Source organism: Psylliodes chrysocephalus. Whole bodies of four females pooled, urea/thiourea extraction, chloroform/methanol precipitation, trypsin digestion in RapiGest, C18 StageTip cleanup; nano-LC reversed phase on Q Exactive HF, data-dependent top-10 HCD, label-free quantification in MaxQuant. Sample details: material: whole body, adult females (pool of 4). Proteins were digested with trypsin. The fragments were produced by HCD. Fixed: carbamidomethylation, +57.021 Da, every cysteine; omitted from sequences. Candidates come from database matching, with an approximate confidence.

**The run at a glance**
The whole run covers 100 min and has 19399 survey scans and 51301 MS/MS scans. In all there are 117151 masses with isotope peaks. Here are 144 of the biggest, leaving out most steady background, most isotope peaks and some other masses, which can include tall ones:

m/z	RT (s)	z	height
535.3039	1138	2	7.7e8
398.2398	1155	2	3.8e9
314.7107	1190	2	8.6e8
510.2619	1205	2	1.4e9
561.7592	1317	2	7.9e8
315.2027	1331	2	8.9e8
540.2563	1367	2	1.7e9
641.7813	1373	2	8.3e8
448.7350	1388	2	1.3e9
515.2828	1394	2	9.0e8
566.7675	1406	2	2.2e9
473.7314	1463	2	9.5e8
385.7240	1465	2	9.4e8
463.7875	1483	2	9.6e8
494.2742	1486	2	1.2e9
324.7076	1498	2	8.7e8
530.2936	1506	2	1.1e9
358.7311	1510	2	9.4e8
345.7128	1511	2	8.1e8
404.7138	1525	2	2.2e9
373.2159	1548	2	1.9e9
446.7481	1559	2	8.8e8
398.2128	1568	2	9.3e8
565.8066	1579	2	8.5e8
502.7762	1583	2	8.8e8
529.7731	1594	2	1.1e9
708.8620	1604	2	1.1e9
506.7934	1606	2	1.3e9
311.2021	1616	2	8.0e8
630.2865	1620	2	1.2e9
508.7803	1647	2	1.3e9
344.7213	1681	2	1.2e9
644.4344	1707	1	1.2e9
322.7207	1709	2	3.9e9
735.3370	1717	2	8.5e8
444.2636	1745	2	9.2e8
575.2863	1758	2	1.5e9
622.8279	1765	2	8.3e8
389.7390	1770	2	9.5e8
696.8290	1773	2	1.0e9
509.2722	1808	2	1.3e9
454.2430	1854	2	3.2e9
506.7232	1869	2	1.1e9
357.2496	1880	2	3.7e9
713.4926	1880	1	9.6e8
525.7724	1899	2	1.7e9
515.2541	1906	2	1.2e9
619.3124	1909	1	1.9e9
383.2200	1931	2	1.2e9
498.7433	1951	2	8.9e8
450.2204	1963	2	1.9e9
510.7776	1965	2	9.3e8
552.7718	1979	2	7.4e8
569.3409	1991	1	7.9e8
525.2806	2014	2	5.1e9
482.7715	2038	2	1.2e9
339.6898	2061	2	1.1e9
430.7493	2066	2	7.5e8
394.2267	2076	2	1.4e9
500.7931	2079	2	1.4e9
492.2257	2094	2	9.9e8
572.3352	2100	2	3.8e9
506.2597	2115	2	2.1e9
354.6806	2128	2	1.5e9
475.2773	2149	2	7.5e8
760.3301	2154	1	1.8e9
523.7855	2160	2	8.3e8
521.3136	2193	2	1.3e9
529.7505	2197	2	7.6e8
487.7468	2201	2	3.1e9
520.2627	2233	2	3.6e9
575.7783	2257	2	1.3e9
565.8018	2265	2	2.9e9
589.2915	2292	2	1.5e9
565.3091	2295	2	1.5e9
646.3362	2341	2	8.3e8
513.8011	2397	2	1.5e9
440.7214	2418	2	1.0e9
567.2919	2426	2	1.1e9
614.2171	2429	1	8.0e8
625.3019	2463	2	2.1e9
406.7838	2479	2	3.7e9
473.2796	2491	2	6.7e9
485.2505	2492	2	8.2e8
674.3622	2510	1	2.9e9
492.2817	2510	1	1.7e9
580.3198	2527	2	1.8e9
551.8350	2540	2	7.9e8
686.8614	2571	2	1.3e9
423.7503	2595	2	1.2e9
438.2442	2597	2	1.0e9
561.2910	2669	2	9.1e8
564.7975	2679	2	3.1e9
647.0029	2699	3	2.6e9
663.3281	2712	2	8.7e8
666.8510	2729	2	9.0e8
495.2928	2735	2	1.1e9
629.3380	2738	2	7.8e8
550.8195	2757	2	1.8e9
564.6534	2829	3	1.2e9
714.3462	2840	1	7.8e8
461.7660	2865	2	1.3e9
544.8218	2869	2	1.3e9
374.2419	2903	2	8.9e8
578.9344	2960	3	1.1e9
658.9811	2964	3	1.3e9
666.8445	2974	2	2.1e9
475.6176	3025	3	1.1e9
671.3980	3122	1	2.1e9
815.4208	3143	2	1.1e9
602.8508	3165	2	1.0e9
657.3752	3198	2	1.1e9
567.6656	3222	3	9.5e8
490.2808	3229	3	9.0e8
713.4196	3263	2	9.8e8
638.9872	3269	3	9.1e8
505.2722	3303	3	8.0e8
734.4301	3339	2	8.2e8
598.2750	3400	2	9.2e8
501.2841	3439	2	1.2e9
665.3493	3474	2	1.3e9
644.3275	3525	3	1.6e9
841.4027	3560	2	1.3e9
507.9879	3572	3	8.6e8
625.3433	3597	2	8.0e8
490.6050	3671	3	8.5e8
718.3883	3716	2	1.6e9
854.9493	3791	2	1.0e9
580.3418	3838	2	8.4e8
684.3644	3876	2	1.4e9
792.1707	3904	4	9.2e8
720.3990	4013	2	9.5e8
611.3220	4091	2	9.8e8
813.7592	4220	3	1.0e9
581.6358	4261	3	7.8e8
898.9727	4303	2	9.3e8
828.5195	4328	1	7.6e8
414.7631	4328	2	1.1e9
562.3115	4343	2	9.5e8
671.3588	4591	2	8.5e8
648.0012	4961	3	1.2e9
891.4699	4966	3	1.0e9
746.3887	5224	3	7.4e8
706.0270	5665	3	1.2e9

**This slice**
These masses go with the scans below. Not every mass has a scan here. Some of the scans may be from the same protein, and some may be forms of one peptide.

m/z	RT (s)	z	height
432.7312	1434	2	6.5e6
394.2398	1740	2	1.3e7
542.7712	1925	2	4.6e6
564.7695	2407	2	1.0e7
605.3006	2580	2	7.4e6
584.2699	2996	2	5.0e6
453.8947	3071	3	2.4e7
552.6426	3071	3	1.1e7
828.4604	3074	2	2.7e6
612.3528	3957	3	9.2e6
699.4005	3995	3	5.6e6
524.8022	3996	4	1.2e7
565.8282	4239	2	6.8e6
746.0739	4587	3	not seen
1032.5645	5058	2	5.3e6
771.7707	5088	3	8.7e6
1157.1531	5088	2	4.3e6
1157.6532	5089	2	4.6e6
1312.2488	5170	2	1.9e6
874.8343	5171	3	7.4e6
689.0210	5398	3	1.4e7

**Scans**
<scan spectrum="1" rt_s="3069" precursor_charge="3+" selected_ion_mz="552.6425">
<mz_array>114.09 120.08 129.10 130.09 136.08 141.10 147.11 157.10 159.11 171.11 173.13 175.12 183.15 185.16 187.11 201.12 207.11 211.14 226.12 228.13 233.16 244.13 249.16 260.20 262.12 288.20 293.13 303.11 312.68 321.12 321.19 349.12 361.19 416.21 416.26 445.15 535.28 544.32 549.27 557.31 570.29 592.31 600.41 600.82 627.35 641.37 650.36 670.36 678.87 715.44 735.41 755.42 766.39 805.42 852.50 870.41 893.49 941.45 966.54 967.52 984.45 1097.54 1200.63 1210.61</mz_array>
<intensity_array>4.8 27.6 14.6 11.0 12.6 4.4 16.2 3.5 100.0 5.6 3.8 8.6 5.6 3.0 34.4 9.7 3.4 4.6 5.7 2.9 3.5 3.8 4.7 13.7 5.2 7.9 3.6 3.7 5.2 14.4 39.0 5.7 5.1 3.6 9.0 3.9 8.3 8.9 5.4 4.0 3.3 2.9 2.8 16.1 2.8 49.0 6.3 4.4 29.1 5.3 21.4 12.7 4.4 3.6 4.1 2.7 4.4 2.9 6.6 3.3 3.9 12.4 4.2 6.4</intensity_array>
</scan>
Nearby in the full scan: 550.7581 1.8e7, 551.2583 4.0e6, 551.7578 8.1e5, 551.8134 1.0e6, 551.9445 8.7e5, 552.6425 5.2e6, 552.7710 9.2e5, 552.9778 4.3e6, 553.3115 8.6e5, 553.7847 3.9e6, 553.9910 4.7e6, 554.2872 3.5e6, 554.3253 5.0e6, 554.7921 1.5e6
Assignment: SVIGVSFNHDLNIIK (confidence 0.99)
Protein: Fatty acid synthase (PSYICH_LOCUS3221, A0A9P0G9W7)
Ion assignments: 120.08 immonium F, 129.10 y1-H2O, 130.09 y1-NH3, 147.11 y1, 157.10 int GV, 159.11 a2, 171.11 int IG, 187.11 b2, 226.12 int GVS-H2O, 228.13 int LN, 244.13 int GVS, 260.20 y2, 262.12 int FN, 557.31 y9 2+, 592.31 y10-NH3 2+, 600.41 y5, 600.82 y10 2+, 650.36 y11 2+, 670.36 y12-NH3 2+, 678.87 y12 2+, 715.44 y6, 735.41 y13 2+, 755.42 b14 2+, 852.50 y7, 966.54 y8, 1200.63 y10

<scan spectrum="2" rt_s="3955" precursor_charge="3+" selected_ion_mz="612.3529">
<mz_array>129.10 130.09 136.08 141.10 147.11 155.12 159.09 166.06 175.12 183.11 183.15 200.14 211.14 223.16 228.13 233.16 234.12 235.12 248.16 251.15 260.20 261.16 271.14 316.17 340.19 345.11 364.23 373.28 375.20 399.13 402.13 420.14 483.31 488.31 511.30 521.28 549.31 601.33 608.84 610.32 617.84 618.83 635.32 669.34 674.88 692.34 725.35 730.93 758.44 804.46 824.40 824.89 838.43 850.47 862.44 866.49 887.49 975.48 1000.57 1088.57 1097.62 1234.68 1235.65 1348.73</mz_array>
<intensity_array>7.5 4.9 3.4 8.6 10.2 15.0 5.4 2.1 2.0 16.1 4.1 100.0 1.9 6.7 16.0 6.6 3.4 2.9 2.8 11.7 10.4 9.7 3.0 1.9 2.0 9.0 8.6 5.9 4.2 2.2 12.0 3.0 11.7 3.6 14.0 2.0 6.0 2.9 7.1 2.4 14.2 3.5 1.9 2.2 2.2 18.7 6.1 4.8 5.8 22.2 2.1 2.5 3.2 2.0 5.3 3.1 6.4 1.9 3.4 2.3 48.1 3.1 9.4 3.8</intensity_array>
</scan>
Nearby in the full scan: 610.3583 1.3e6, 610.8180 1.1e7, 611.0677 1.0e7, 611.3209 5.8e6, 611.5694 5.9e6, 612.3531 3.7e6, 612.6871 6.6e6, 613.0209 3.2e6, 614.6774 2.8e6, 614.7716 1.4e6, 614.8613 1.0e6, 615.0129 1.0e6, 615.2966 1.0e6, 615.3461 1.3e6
Assignment: NIFLLHPIEGNVDILK (confidence 0.99)
Protein: Fatty acid synthase (PSYICH_LOCUS3221, A0A9P0G9W7)
Ion assignments: 129.10 y1-H2O, 130.09 y1-NH3, 147.11 y1, 183.15 int PI-CO, 200.14 a2, 211.14 int PI, 223.16 int LH-CO, 228.13 b2, 233.16 int IF-CO, 235.12 int HP, 251.15 int LH, 260.20 y2, 261.16 int IF, 340.19 int PIE, 364.23 int LLH, 373.28 y3, 375.20 b3, 488.31 y4, 511.30 int FLLH, 549.31 y10 2+, 608.84 y11-H2O 2+, 610.32 int PIEGNV, 617.84 y11 2+, 730.93 y13 2+, 758.44 y7, 804.46 y14 2+, 887.49 y8, 1000.57 y9, 1097.62 y10, 1234.68 y11

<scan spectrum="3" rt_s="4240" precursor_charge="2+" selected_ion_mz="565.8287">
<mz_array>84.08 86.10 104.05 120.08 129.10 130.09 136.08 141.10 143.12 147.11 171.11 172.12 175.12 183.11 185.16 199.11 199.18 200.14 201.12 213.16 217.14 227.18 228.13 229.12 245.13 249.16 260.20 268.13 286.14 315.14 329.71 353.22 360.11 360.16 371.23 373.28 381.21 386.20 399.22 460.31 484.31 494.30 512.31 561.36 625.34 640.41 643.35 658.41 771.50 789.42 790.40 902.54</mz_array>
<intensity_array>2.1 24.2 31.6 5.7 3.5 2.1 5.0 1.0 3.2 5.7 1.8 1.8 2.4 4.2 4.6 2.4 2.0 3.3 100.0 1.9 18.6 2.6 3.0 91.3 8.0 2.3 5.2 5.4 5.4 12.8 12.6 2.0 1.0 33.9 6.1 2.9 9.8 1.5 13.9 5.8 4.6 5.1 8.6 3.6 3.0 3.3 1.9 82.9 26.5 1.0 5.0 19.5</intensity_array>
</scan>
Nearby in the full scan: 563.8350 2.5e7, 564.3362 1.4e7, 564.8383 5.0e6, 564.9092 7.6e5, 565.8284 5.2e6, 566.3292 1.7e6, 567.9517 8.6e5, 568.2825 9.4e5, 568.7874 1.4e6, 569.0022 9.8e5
Assignment: DLMLPTSILK (confidence 0.99)
Protein: Fatty acid synthase (PSYICH_LOCUS3221, A0A9P0G9W7)
Ion assignments: 84.08 immonium K-NH3, 86.10 immonium L/I, 104.05 immonium M, 129.10 y1-H2O, 130.09 y1-NH3, 147.11 y1, 171.11 int PT-CO, 199.11 int PT, 199.18 int IL-CO, 201.12 a2, 217.14 int LM-CO, 227.18 int IL, 229.12 b2, 245.13 int LM, 260.20 y2, 268.13 int PTS-H2O, 286.14 int PTS, 329.71 y6 2+, 360.16 b3, 373.28 y3, 399.22 int LPTS, 460.31 y4, 512.31 int PTSIL, 561.36 y5, 640.41 y6-H2O, 658.41 y6, 771.50 y7, 902.54 y8

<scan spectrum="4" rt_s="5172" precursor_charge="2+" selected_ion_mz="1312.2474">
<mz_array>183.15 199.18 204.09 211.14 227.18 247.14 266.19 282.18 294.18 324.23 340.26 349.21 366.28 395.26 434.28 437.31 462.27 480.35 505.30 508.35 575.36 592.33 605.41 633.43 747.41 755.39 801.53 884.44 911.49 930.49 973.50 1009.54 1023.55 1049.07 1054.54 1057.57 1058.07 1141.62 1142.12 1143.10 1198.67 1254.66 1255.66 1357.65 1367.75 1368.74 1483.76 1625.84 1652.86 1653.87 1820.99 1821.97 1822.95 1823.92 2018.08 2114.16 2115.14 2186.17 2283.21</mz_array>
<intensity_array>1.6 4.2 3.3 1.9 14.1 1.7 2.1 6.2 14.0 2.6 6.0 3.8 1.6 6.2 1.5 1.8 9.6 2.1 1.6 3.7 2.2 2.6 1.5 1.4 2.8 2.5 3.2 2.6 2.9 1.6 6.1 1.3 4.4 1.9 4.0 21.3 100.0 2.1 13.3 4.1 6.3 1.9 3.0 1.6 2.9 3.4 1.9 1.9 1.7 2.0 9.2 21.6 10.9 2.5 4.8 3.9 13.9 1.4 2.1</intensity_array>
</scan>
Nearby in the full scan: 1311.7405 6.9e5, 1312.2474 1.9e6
Assignment: ILLPAPPVPAGLDISIGLEYSGVTTK selected as M+2 (confidence 0.99)
Protein: Fatty acid synthase (PSYICH_LOCUS3221, A0A9P0G9W7)
Ion assignments: 199.18 a2, 227.18 b2, 282.18 int LPA, 294.18 int PPV, 324.23 int LLP, 340.26 b3, 349.21 y3, 395.26 int LLPA, 437.31 b4, 462.27 int PAPPV, 480.35 a5, 505.30 y5, 508.35 b5, 592.33 y6, 605.41 b6, 755.39 y7, 801.53 b8, 884.44 y8, 1049.07 y21-NH3 2+, 1054.54 y10, 1057.57 y21 2+, 1058.07 y21 2+ iso1, 1141.62 y23 2+, 1142.12 y23 2+ iso1, 1254.66 y12, 1255.66 y12 iso1, 1367.75 y13, 1368.74 y13 iso1, 1652.86 y16, 1653.87 y16 iso1, 1820.99 y18, 2114.16 y21

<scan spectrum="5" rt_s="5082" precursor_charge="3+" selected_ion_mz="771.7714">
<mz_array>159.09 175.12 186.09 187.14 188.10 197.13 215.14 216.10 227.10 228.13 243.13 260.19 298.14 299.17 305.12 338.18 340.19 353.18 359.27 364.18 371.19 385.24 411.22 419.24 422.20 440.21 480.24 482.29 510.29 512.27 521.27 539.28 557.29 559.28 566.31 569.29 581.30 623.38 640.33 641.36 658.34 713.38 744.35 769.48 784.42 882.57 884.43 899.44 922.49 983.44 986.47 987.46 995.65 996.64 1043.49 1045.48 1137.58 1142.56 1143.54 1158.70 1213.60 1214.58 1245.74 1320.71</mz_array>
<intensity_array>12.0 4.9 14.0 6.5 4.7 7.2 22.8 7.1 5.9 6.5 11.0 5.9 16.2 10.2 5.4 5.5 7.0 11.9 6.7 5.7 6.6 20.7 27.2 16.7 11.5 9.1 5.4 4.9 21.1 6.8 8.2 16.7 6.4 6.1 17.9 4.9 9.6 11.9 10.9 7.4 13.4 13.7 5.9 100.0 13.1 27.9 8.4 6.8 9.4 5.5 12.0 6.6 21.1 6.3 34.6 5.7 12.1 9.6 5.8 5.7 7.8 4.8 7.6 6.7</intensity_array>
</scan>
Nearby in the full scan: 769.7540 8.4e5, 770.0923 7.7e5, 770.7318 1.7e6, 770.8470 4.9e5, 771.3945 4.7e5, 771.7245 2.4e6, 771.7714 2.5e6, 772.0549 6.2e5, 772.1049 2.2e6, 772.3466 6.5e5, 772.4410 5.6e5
Assignment: EIQSVTPELASYLIPAEIVIK (confidence 0.99)
Protein: Fatty acid synthase (PSYICH_LOCUS3221, A0A9P0G9W7)
Ion assignments: 188.10 int QS-CO, 215.14 a2, 216.10 int QS, 227.10 int PE, 243.13 b2, 260.19 y2, 298.14 int PAE, 340.19 int PEL, 353.18 b3-H2O, 359.27 y3, 364.18 int SYL, 371.19 b3, 385.24 y7 2+, 411.22 int PELA, 440.21 b4-H2O, 510.29 int PAEIV, 539.28 b5-H2O, 557.29 b5, 623.38 y11 2+, 640.33 b6-H2O, 658.34 b6, 769.48 y7, 882.57 y8, 884.43 b8, 995.65 y9, 1137.58 b11-H2O, 1158.70 y10, 1245.74 y11

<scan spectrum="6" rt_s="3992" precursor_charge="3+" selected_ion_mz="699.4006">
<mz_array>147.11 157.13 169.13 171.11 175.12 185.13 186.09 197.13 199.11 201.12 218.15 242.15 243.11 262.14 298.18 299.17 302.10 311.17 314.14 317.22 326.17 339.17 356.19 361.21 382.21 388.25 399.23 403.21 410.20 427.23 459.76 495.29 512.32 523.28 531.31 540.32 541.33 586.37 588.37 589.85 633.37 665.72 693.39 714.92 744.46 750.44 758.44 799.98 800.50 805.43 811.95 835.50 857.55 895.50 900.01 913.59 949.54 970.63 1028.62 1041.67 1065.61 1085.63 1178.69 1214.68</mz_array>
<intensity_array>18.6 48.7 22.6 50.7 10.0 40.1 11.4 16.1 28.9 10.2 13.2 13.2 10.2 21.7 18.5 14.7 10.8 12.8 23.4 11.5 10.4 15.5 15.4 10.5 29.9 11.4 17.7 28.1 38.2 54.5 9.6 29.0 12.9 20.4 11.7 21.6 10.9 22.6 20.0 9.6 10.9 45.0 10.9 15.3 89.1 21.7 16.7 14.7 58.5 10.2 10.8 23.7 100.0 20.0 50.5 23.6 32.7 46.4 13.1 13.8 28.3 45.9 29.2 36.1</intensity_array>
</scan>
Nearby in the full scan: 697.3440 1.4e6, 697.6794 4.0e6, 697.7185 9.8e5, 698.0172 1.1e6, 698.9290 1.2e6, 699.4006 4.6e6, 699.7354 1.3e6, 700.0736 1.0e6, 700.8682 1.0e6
Assignment: TPVEAVAHILGIHNLGLVDK (confidence 0.99)
Protein: Fatty acid synthase (PSYICH_LOCUS3221, A0A9P0G9W7)
Ion assignments: 147.11 y1, 171.11 a2, 199.11 b2, 242.15 int AVA, 262.14 y2, 298.18 b3, 326.17 int PVE, 361.21 y3, 403.21 b8 2+, 459.76 b9 2+, 531.31 y5, 589.85 y11 2+, 633.37 y18 3+, 665.72 y19 3+, 693.39 prec-H2O 3+, 714.92 y13 2+, 750.44 y14 2+, 758.44 y7, 799.98 y15 2+, 805.43 b8, 811.95 b16 2+, 835.50 y16 2+, 895.50 y8, 900.01 y17 2+, 949.54 y18 2+, 1065.61 y10, 1178.69 y11
Probably co-isolated: ALEGDLTLNAILR [z=2] - 175.12 y1, 185.13 b2, 586.37 y5, 800.50 y7, 913.59 y8, 1028.62 y9, 1085.63 y10, 1214.68 y11

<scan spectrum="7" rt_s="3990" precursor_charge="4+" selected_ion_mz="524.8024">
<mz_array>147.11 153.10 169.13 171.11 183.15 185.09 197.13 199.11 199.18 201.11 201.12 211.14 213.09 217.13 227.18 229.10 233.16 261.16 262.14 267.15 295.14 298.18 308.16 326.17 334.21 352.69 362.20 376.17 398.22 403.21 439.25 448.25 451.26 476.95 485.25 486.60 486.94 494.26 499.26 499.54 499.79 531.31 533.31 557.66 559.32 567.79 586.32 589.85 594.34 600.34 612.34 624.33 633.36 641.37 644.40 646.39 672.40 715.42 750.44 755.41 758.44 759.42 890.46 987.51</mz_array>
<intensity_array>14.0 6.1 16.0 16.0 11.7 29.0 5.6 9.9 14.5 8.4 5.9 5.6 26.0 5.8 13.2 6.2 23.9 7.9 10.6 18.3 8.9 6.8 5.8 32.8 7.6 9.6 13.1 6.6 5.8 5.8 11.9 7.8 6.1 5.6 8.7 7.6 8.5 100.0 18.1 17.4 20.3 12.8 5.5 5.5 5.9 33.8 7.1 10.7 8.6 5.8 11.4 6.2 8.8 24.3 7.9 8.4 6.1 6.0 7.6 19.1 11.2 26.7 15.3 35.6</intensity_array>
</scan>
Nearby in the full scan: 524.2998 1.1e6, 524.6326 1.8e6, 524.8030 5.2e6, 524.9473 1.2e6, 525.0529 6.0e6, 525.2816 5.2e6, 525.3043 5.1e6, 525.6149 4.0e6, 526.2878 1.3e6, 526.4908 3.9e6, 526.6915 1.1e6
Same neutral mass as scan 6, in a different charge state and at about the same time. The peaks in common include scan 6's b8 2+, y1, y2, y5, y7, y11 2+, y14 2+ and y18 3+.
Assignment: TPVEAVAHILGIHNLGLVDK (confidence 0.99)
Protein: Fatty acid synthase (PSYICH_LOCUS3221, A0A9P0G9W7)
Ion assignments: 147.11 y1, 171.11 a2, 199.11 b2, 262.14 y2, 298.18 b3, 403.21 b8 2+, 439.25 y8-H2O 2+, 448.25 y8 2+, 476.95 y13 3+, 499.54 y19 4+, 499.79 y19 4+ iso1, 531.31 y5, 533.31 y10 2+, 589.85 y11 2+, 600.34 y17 3+, 633.36 y18 3+, 644.40 y6, 646.39 y12 2+, 750.44 y14 2+, 758.44 y7
Probably co-isolated: DPILFPMFIHSQK [z=3] - 213.09 b2, 326.17 b3, 362.20 y3, 499.26 y4, 586.32 b5, 759.42 y6, 890.46 y7, 987.51 y8

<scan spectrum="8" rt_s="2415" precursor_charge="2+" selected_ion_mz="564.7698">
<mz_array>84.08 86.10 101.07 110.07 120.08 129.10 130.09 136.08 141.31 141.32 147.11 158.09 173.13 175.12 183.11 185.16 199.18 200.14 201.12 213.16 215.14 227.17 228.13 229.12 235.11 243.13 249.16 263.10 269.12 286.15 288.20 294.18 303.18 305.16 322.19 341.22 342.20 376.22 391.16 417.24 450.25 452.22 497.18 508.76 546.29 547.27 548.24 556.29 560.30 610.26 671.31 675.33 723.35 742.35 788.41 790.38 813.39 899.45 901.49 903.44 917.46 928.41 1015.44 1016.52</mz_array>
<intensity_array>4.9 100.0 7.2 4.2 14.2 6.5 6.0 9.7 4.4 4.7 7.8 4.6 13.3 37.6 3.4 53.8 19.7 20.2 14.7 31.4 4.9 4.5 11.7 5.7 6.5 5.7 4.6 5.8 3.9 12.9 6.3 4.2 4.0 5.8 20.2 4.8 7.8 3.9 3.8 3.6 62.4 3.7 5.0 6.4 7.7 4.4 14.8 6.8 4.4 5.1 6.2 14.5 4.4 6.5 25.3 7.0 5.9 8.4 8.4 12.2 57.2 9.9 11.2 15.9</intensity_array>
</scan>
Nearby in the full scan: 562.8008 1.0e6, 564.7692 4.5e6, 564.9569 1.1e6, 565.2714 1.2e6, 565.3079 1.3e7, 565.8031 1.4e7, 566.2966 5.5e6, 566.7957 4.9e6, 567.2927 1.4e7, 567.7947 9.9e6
Assignment: ISDAADSFFR (confidence 0.99)
Protein: Fatty acid synthase (PSYICH_LOCUS3221, A0A9P0G9W7)
Ion assignments: 86.10 immonium L/I, 120.08 immonium F, 158.09 y1-NH3, 173.13 a2, 175.12 y1, 183.11 b2-H2O, 201.12 b2, 305.16 y2-NH3, 322.19 y2, 452.22 y3-NH3, 556.29 y4, 671.31 y5, 742.35 y6, 813.39 y7, 928.41 y8, 1015.44 y9

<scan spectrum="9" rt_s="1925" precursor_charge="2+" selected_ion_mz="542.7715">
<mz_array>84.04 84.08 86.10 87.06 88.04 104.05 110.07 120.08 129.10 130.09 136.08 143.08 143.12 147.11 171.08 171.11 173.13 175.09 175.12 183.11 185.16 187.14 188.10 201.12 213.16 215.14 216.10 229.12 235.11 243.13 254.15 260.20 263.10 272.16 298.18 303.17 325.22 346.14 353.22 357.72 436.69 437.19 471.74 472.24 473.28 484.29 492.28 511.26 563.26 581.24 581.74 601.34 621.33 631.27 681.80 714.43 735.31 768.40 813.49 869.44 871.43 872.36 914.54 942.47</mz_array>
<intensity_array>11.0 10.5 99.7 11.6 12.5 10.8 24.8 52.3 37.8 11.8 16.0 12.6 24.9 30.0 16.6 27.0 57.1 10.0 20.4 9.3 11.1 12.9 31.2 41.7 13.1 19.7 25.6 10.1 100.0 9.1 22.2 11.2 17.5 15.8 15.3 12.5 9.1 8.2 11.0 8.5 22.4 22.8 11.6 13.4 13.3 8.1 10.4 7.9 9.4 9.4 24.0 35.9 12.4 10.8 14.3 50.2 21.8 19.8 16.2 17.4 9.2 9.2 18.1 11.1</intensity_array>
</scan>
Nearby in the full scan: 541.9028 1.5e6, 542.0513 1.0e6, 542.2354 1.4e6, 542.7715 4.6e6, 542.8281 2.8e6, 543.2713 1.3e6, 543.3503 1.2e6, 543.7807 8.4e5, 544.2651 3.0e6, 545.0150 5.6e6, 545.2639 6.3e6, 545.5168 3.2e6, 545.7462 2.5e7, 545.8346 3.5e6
Assignment: NTTFETMIK (confidence 0.99)
Protein: Fatty acid synthase (PSYICH_LOCUS3221, A0A9P0G9W7)
Ion assignments: 84.04 immonium E-H2O, 84.08 immonium K-NH3, 86.10 immonium L/I, 87.06 a1, 104.05 immonium M, 120.08 immonium F, 129.10 y1-H2O, 130.09 y1-NH3, 147.11 y1, 188.10 a2, 216.10 b2, 260.20 y2, 492.28 y4, 621.33 y5, 768.40 y6, 869.44 y7
Probably co-isolated: VATVIQNLAR [z=2] - 171.11 b2, 175.12 y1, 272.16 b3, 473.28 y4, 601.34 y5, 714.43 y6, 813.49 y7, 914.54 y8

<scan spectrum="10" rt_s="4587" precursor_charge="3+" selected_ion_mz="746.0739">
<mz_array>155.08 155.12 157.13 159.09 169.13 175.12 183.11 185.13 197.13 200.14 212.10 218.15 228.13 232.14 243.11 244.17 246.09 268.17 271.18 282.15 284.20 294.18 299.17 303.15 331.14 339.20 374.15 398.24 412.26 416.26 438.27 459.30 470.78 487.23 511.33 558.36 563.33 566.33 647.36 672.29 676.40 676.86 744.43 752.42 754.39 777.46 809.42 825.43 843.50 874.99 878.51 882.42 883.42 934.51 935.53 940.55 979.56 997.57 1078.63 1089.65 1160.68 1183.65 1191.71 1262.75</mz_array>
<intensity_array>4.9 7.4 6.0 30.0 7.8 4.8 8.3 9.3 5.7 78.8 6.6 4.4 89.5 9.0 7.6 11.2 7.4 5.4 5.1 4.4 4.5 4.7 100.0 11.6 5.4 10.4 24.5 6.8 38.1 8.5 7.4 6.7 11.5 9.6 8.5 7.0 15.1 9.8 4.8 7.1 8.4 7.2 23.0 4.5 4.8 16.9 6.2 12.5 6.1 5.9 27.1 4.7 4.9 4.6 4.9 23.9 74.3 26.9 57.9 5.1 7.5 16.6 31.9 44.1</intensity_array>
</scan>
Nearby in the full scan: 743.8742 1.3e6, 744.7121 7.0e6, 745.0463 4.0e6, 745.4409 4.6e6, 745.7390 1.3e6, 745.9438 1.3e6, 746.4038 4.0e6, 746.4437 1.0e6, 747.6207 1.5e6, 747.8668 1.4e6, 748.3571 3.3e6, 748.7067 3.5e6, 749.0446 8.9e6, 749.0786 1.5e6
Assignment: MNQLPGLAVQWGPVGEVGALAK selected as M+1 (confidence 0.99)
Protein: Fatty acid synthase (PSYICH_LOCUS3221, A0A9P0G9W7)
Ion assignments: 159.09 immonium W, 200.14 y2-H2O, 218.15 y2, 228.13 int VGA, 246.09 b2, 268.17 int LPG, 284.20 int LAV, 299.17 int AVQ, 339.20 int QLP, 374.15 b3, 412.26 int LAVQ, 438.27 int PGLAV, 470.78 y10 2+, 487.23 b4, 558.36 y6, 566.33 int PGLAVQ, 647.36 y13-H2O 2+, 744.43 y8, 754.39 b7, 825.43 b8, 843.50 y9, 874.99 y18 2+, 940.55 y10, 979.56 y11-H2O, 997.57 y11, 1183.65 y12

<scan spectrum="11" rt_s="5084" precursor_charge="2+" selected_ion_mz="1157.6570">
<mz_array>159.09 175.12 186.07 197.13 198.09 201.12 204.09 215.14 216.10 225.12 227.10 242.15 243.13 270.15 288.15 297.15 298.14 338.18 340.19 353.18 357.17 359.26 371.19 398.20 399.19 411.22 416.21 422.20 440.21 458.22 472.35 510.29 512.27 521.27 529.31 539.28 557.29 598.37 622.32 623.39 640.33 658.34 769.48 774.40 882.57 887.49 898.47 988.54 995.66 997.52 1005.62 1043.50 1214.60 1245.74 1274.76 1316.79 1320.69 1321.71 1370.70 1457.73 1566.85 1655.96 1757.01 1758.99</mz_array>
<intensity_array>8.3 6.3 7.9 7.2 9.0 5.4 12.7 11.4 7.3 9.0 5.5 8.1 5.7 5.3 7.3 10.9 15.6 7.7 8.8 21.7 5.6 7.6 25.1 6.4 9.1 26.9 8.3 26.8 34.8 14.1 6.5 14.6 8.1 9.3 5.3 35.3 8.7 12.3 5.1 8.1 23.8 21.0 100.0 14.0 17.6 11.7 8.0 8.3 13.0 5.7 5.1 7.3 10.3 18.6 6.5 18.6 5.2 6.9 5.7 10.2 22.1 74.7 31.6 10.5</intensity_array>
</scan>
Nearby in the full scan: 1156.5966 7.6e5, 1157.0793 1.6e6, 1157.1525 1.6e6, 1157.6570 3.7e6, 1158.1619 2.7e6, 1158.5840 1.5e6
Assignment: EIQSVTPELASYLIPAEIVIK selected as M+1 (confidence 0.99)
Protein: Fatty acid synthase (PSYICH_LOCUS3221, A0A9P0G9W7)
Ion assignments: 198.09 int QS-H2O, 201.12 int VT, 215.14 a2, 216.10 int QS, 225.12 b2-H2O, 227.10 int PE, 242.15 int IQ, 243.13 b2, 270.15 int SVT-H2O, 288.15 int SVT, 298.14 int PAE, 340.19 int PEL, 353.18 b3-H2O, 359.26 y3, 371.19 b3, 411.22 int PELA, 416.21 int QSVT, 440.21 b4-H2O, 458.22 b4, 472.35 y4, 510.29 int PAEIV, 539.28 b5-H2O, 557.29 b5, 623.39 y11 2+, 640.33 b6-H2O, 658.34 b6, 769.48 y7, 882.57 y8, 995.66 y9, 997.52 b9, 1245.74 y11, 1316.79 y12, 1655.96 y15, 1757.01 y16

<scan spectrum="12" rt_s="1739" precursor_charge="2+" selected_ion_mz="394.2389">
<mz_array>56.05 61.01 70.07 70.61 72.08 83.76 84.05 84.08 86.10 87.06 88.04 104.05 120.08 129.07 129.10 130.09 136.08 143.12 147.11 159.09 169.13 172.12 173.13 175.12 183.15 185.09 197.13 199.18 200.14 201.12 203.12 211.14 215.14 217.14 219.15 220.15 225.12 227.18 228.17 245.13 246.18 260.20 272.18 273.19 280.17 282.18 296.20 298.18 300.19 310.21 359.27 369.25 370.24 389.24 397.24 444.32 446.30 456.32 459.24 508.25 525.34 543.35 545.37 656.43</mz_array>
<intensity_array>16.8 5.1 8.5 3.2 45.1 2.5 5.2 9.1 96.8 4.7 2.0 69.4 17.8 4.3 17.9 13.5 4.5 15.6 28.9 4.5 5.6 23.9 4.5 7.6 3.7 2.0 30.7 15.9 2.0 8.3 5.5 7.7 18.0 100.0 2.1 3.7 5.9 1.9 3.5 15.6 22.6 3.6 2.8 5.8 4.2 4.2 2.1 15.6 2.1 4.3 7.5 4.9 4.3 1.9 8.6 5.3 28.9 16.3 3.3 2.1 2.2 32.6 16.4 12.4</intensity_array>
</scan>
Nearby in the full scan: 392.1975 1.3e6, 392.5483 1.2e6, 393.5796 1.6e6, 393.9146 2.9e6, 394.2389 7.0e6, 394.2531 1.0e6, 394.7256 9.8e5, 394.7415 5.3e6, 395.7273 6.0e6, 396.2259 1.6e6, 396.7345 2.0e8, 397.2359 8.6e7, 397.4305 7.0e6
Assignment: MLSPLVK (confidence 0.90)
Protein: Fatty acid synthase (PSYICH_LOCUS3221, A0A9P0G9W7)
Ion assignments: 70.07 immonium P, 72.08 immonium V, 84.08 immonium K-NH3, 86.10 immonium L/I, 104.05 immonium M, 129.10 y1-H2O, 130.09 y1-NH3, 147.11 y1, 173.13 int LS-CO, 183.15 int PL-CO, 185.09 int SP, 201.12 int LS, 211.14 int PL, 217.14 a2, 220.15 y4-NH3 2+, 228.17 y2-H2O, 245.13 b2, 246.18 y2, 272.18 y5 2+, 280.17 int LSP-H2O, 298.18 int LSP, 310.21 int PLV, 359.27 y3, 397.24 int SPLV, 456.32 y4, 525.34 y5-H2O, 543.35 y5, 656.43 y6

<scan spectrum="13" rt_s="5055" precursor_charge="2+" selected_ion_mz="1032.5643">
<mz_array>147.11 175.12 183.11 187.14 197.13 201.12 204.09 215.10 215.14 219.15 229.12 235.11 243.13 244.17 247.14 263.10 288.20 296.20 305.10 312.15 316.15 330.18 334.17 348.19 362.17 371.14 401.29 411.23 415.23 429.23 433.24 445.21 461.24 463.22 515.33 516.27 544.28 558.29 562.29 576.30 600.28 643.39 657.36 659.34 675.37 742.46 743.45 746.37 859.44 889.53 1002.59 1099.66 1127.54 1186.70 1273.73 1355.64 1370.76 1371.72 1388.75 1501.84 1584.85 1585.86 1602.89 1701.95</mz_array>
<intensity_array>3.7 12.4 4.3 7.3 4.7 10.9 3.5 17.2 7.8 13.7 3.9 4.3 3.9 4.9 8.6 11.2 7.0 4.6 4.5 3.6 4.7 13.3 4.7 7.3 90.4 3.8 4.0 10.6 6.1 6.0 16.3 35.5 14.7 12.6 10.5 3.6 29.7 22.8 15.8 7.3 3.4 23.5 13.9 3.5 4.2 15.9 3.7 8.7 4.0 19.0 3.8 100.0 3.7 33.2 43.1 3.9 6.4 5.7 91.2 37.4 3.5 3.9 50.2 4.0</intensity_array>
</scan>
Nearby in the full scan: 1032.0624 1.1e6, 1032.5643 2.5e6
Assignment: VDFVTIDSSPIFVQNLLR selected as M+1 (confidence 0.99)
Protein: Fatty acid synthase (PSYICH_LOCUS3221, A0A9P0G9W7)
Ion assignments: 175.12 y1, 183.11 int VT-H2O, 187.14 int TI-CO, 197.13 int TI-H2O, 201.12 int VT, 215.10 b2, 215.14 int TI, 219.15 int FV-CO, 229.12 int ID, 235.11 int DF-CO, 247.14 int FV, 263.10 int DF, 288.20 y2, 316.15 int IDS, 334.17 a3, 348.19 int FVT, 362.17 b3, 401.29 y3, 429.23 int VTID, 433.24 a4, 461.24 b4, 463.22 int DFVT, 515.33 y4, 544.28 b5-H2O, 562.29 b5, 643.39 y5, 657.36 b6-H2O, 675.37 b6, 742.46 y6, 889.53 y7, 1099.66 y9, 1186.70 y10, 1273.73 y11, 1371.72 y12-NH3, 1388.75 y12, 1501.84 y13, 1585.86 y14-NH3, 1602.89 y14, 1701.95 y15

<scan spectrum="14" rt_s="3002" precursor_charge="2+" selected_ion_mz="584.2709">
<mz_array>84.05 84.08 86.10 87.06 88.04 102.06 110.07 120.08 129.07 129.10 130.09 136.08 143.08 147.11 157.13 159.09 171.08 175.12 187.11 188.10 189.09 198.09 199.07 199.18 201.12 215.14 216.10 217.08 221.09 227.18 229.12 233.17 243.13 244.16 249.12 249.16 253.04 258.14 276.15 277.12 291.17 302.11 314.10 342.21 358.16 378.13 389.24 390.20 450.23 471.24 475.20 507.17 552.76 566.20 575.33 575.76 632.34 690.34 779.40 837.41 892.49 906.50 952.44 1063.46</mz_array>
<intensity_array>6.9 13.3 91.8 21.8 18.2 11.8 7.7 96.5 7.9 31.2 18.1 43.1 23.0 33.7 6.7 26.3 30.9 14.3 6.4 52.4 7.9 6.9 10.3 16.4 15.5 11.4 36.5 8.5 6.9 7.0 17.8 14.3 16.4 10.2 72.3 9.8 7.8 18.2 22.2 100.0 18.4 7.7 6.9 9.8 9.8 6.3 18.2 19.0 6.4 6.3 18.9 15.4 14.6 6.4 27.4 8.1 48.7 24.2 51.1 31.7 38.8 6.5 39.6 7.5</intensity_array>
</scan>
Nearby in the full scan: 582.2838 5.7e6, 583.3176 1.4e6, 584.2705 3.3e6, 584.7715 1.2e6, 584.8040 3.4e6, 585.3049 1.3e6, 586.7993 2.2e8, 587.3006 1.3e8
Assignment: NTDFDWLEK (confidence 0.99)
Protein: Fatty acid synthase (PSYICH_LOCUS3221, A0A9P0G9W7)
Ion assignments: 84.05 immonium E-H2O, 84.08 immonium K-NH3, 86.10 immonium L/I, 87.06 a1, 88.04 immonium D, 102.06 immonium E, 120.08 immonium F, 129.10 y1-H2O, 130.09 y1-NH3, 147.11 y1, 159.09 immonium W, 188.10 a2, 189.09 int TD-CO, 198.09 b2-H2O, 199.07 b2-NH3, 215.14 int LE-CO, 216.10 b2, 217.08 int TD, 243.13 int LE, 258.14 y2-H2O, 276.15 y2, 302.11 int DW, 314.10 b3-NH3, 378.13 int DFD, 389.24 y3, 575.76 prec-NH3 2+, 690.34 y5, 837.41 y6, 952.44 y7
Probably co-isolated: FELFGGNISGK [z=2] - 277.12 b2, 291.17 y3, 390.20 b3, 632.34 y7, 779.40 y8, 892.49 y9

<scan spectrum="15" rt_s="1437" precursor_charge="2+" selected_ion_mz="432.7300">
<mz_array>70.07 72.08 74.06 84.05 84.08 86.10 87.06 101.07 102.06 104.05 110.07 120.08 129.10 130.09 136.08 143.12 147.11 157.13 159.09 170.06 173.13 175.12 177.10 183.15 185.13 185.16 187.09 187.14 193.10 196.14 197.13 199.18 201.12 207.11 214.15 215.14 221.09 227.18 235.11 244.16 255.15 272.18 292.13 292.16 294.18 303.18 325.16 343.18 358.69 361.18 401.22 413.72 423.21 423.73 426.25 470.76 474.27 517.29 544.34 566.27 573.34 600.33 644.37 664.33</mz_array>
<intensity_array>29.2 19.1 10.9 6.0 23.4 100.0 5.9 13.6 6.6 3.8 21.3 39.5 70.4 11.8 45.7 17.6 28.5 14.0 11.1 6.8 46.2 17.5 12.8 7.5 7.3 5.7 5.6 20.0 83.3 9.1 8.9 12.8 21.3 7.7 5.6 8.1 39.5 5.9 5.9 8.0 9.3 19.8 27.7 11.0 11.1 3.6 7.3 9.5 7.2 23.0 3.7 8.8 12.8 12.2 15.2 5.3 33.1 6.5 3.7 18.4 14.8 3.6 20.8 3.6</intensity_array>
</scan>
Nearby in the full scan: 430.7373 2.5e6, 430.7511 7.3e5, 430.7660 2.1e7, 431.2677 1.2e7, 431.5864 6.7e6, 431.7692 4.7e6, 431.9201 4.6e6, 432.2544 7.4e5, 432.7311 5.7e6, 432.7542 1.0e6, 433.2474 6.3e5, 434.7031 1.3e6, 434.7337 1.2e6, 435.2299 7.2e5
Assignment: GYAVLGER (confidence 0.98)
Protein: Fatty acid synthase (PSYICH_LOCUS3221, A0A9P0G9W7)
Ion assignments: 72.08 immonium V, 84.05 immonium E-H2O, 86.10 immonium L/I, 102.06 immonium E, 136.08 immonium Y, 175.12 y1, 193.10 a2, 221.09 b2, 292.13 b3, 361.18 y3, 423.73 prec-H2O 2+, 474.27 y4, 573.34 y5, 644.37 y6

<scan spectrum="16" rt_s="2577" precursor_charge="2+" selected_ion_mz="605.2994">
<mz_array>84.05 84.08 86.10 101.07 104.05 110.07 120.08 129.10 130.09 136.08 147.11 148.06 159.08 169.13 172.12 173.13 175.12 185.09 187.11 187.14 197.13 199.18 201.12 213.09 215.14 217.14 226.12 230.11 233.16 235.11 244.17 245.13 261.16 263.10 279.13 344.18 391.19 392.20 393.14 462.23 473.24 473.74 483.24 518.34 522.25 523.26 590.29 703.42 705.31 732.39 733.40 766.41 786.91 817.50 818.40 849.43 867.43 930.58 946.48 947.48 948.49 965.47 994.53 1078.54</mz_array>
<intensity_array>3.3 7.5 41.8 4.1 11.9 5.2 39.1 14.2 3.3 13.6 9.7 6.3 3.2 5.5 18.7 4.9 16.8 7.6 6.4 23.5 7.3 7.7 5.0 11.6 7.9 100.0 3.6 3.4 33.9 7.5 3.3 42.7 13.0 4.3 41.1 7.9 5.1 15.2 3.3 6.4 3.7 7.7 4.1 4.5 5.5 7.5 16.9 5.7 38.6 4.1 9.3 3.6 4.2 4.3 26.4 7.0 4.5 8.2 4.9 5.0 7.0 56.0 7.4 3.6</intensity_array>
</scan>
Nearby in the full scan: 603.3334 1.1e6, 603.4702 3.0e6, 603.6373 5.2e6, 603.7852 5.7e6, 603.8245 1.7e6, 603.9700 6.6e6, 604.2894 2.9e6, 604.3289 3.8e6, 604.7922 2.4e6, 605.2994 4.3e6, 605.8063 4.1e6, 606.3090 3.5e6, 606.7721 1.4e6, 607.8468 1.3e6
Assignment: MIFIDQATDR (confidence 0.99)
Protein: Fatty acid synthase (PSYICH_LOCUS3221, A0A9P0G9W7)
Ion assignments: 84.05 immonium Q-NH3, 86.10 immonium L/I, 101.07 immonium Q, 104.05 immonium M, 120.08 immonium F, 175.12 y1, 217.14 a2, 233.16 int IF-CO, 245.13 b2, 261.16 int IF, 391.19 y3, 392.20 b3, 462.23 y4, 483.24 y8 2+, 590.29 y5, 705.31 y6, 818.40 y7, 965.47 y8, 1078.54 y9

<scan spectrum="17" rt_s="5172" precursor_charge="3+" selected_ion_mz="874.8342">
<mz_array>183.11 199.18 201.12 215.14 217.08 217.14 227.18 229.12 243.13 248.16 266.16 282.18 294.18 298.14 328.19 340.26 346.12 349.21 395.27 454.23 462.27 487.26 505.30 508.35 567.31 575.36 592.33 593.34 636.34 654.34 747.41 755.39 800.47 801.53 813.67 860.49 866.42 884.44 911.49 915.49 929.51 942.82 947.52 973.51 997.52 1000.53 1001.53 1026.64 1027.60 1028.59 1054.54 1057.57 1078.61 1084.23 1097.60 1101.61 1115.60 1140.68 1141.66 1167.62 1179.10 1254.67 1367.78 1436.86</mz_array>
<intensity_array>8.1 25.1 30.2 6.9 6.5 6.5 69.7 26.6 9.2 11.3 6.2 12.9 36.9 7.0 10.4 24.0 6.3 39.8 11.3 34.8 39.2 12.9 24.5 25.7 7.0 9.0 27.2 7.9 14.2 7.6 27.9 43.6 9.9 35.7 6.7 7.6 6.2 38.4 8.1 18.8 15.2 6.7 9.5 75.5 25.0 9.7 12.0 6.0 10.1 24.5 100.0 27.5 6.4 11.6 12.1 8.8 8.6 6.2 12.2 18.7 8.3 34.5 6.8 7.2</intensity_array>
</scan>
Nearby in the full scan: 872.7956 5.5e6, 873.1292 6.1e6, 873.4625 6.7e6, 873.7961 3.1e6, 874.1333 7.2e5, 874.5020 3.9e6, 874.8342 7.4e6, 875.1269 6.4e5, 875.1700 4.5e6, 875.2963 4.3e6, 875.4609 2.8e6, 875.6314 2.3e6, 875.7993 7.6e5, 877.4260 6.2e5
Assignment: ILLPAPPVPAGLDISIGLEYSGVTTK selected as M+1 (confidence 0.99)
Protein: Fatty acid synthase (PSYICH_LOCUS3221, A0A9P0G9W7)
Ion assignments: 183.11 int IS-H2O, 199.18 a2, 201.12 int IS, 215.14 int LE-CO, 227.18 b2, 229.12 int LD, 243.13 int LE, 248.16 y2, 282.18 int LPA, 294.18 int PPV, 340.26 b3, 349.21 y3, 454.23 int PAGLD, 462.27 int PAPPV, 505.30 y5, 508.35 b5, 567.31 int PAGLDI, 592.33 y6, 755.39 y7, 801.53 b8, 866.42 y8-H2O, 884.44 y8, 997.52 y9, 1000.53 y20-NH3 2+, 1026.64 b11, 1054.54 y10, 1057.57 y21 2+, 1167.62 y11, 1436.86 b15-H2O

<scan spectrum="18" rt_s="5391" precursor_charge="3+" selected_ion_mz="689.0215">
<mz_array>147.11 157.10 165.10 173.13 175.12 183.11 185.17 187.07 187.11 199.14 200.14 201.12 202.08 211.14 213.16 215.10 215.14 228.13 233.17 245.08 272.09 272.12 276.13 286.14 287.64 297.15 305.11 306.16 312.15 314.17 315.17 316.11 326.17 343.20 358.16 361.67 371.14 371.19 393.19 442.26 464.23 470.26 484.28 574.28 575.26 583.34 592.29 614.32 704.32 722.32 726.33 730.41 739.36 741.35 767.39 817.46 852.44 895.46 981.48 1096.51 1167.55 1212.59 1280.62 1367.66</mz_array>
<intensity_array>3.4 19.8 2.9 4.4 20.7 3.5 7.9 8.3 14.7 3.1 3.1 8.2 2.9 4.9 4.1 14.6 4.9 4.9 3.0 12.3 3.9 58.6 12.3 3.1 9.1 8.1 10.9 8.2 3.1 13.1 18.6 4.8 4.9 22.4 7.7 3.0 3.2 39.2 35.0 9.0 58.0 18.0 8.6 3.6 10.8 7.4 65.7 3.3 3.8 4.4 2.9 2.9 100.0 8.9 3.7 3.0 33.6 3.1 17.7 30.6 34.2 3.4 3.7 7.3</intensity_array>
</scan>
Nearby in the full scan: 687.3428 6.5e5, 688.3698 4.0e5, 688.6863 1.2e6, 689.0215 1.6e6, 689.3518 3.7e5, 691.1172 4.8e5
Assignment: GVDVVLNSLADELFQASMR selected as M+1 (confidence 0.99)
Protein: Fatty acid synthase (PSYICH_LOCUS3221, A0A9P0G9W7)
Ion assignments: 157.10 b2, 173.13 int SL-CO, 175.12 y1, 183.11 int SL-H2O, 185.17 int VL-CO, 187.07 int AD, 187.11 int VD-CO, 199.14 int VV, 200.14 int LN-CO, 201.12 int SL, 202.08 int NS, 213.16 int VL, 215.10 int VD, 228.13 int LN, 245.08 int DE, 272.12 b3, 276.13 int FQ, 287.64 y5-H2O 2+, 297.15 int LNS-H2O, 306.16 y2, 314.17 int VDV, 315.17 int LNS, 316.11 int ADE, 343.20 a4, 358.16 int DEL, 361.67 y6-NH3 2+, 371.19 b4, 393.19 y3, 442.26 a5, 464.23 y4, 470.26 b5, 574.28 y5-H2O, 575.26 y5-NH3, 583.34 b6, 592.29 y5, 722.32 y6-NH3, 739.36 y6, 741.35 y13 2+, 767.39 b8-NH3, 852.44 y7, 981.48 y8, 1096.51 y9, 1167.55 y10, 1280.62 y11, 1367.66 y12

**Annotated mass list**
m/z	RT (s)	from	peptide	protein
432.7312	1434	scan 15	GYAVLGER	Fatty acid synthase (A0A9P0G9W7)
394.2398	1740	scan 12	MLSPLVK	Fatty acid synthase (A0A9P0G9W7)
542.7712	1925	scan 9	NTTFETMIK	Fatty acid synthase (A0A9P0G9W7)
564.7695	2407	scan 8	ISDAADSFFR	Fatty acid synthase (A0A9P0G9W7)
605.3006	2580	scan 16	MIFIDQATDR	Fatty acid synthase (A0A9P0G9W7)
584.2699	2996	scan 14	NTDFDWLEK	Fatty acid synthase (A0A9P0G9W7)
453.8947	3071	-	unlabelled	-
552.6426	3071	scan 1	SVIGVSFNHDLNIIK	Fatty acid synthase (A0A9P0G9W7)
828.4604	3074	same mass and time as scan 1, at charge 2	SVIGVSFNHDLNIIK	Fatty acid synthase (A0A9P0G9W7)
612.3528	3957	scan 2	NIFLLHPIEGNVDILK	Fatty acid synthase (A0A9P0G9W7)
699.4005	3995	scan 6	TPVEAVAHILGIHNLGLVDK	Fatty acid synthase (A0A9P0G9W7)
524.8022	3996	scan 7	TPVEAVAHILGIHNLGLVDK	Fatty acid synthase (A0A9P0G9W7)
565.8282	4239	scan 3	DLMLPTSILK	Fatty acid synthase (A0A9P0G9W7)
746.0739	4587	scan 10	MNQLPGLAVQWGPVGEVGALAK selected as M+1	Fatty acid synthase (A0A9P0G9W7)
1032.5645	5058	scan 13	VDFVTIDSSPIFVQNLLR selected as M+1	Fatty acid synthase (A0A9P0G9W7)
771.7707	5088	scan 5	EIQSVTPELASYLIPAEIVIK	Fatty acid synthase (A0A9P0G9W7)
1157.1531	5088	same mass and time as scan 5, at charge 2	EIQSVTPELASYLIPAEIVIK	Fatty acid synthase (A0A9P0G9W7)
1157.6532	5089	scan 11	EIQSVTPELASYLIPAEIVIK selected as M+1	Fatty acid synthase (A0A9P0G9W7)
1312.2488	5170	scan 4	ILLPAPPVPAGLDISIGLEYSGVTTK selected as M+2	Fatty acid synthase (A0A9P0G9W7)
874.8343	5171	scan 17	ILLPAPPVPAGLDISIGLEYSGVTTK selected as M+1	Fatty acid synthase (A0A9P0G9W7)
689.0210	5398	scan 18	GVDVVLNSLADELFQASMR selected as M+1	Fatty acid synthase (A0A9P0G9W7)

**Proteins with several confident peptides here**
- Scans 1, 2, 3, 4, 5, 6, 7, 8, 9, 10, 11, 12, 13, 14, 15, 16, 17 and 18: 15 peptides of Fatty acid synthase (PSYICH_LOCUS3221, A0A9P0G9W7). These scans cover residues 470-477, 828-834, 1037-1046, 1062-1076, 1261-1269, 1312-1321, 1417-1442, 1558-1566, 1573-1591, 1882-1903, 1956-1975, 2037-2057, 2067-2082, 2152-2169 and 2234-2243 of its 2318 residues.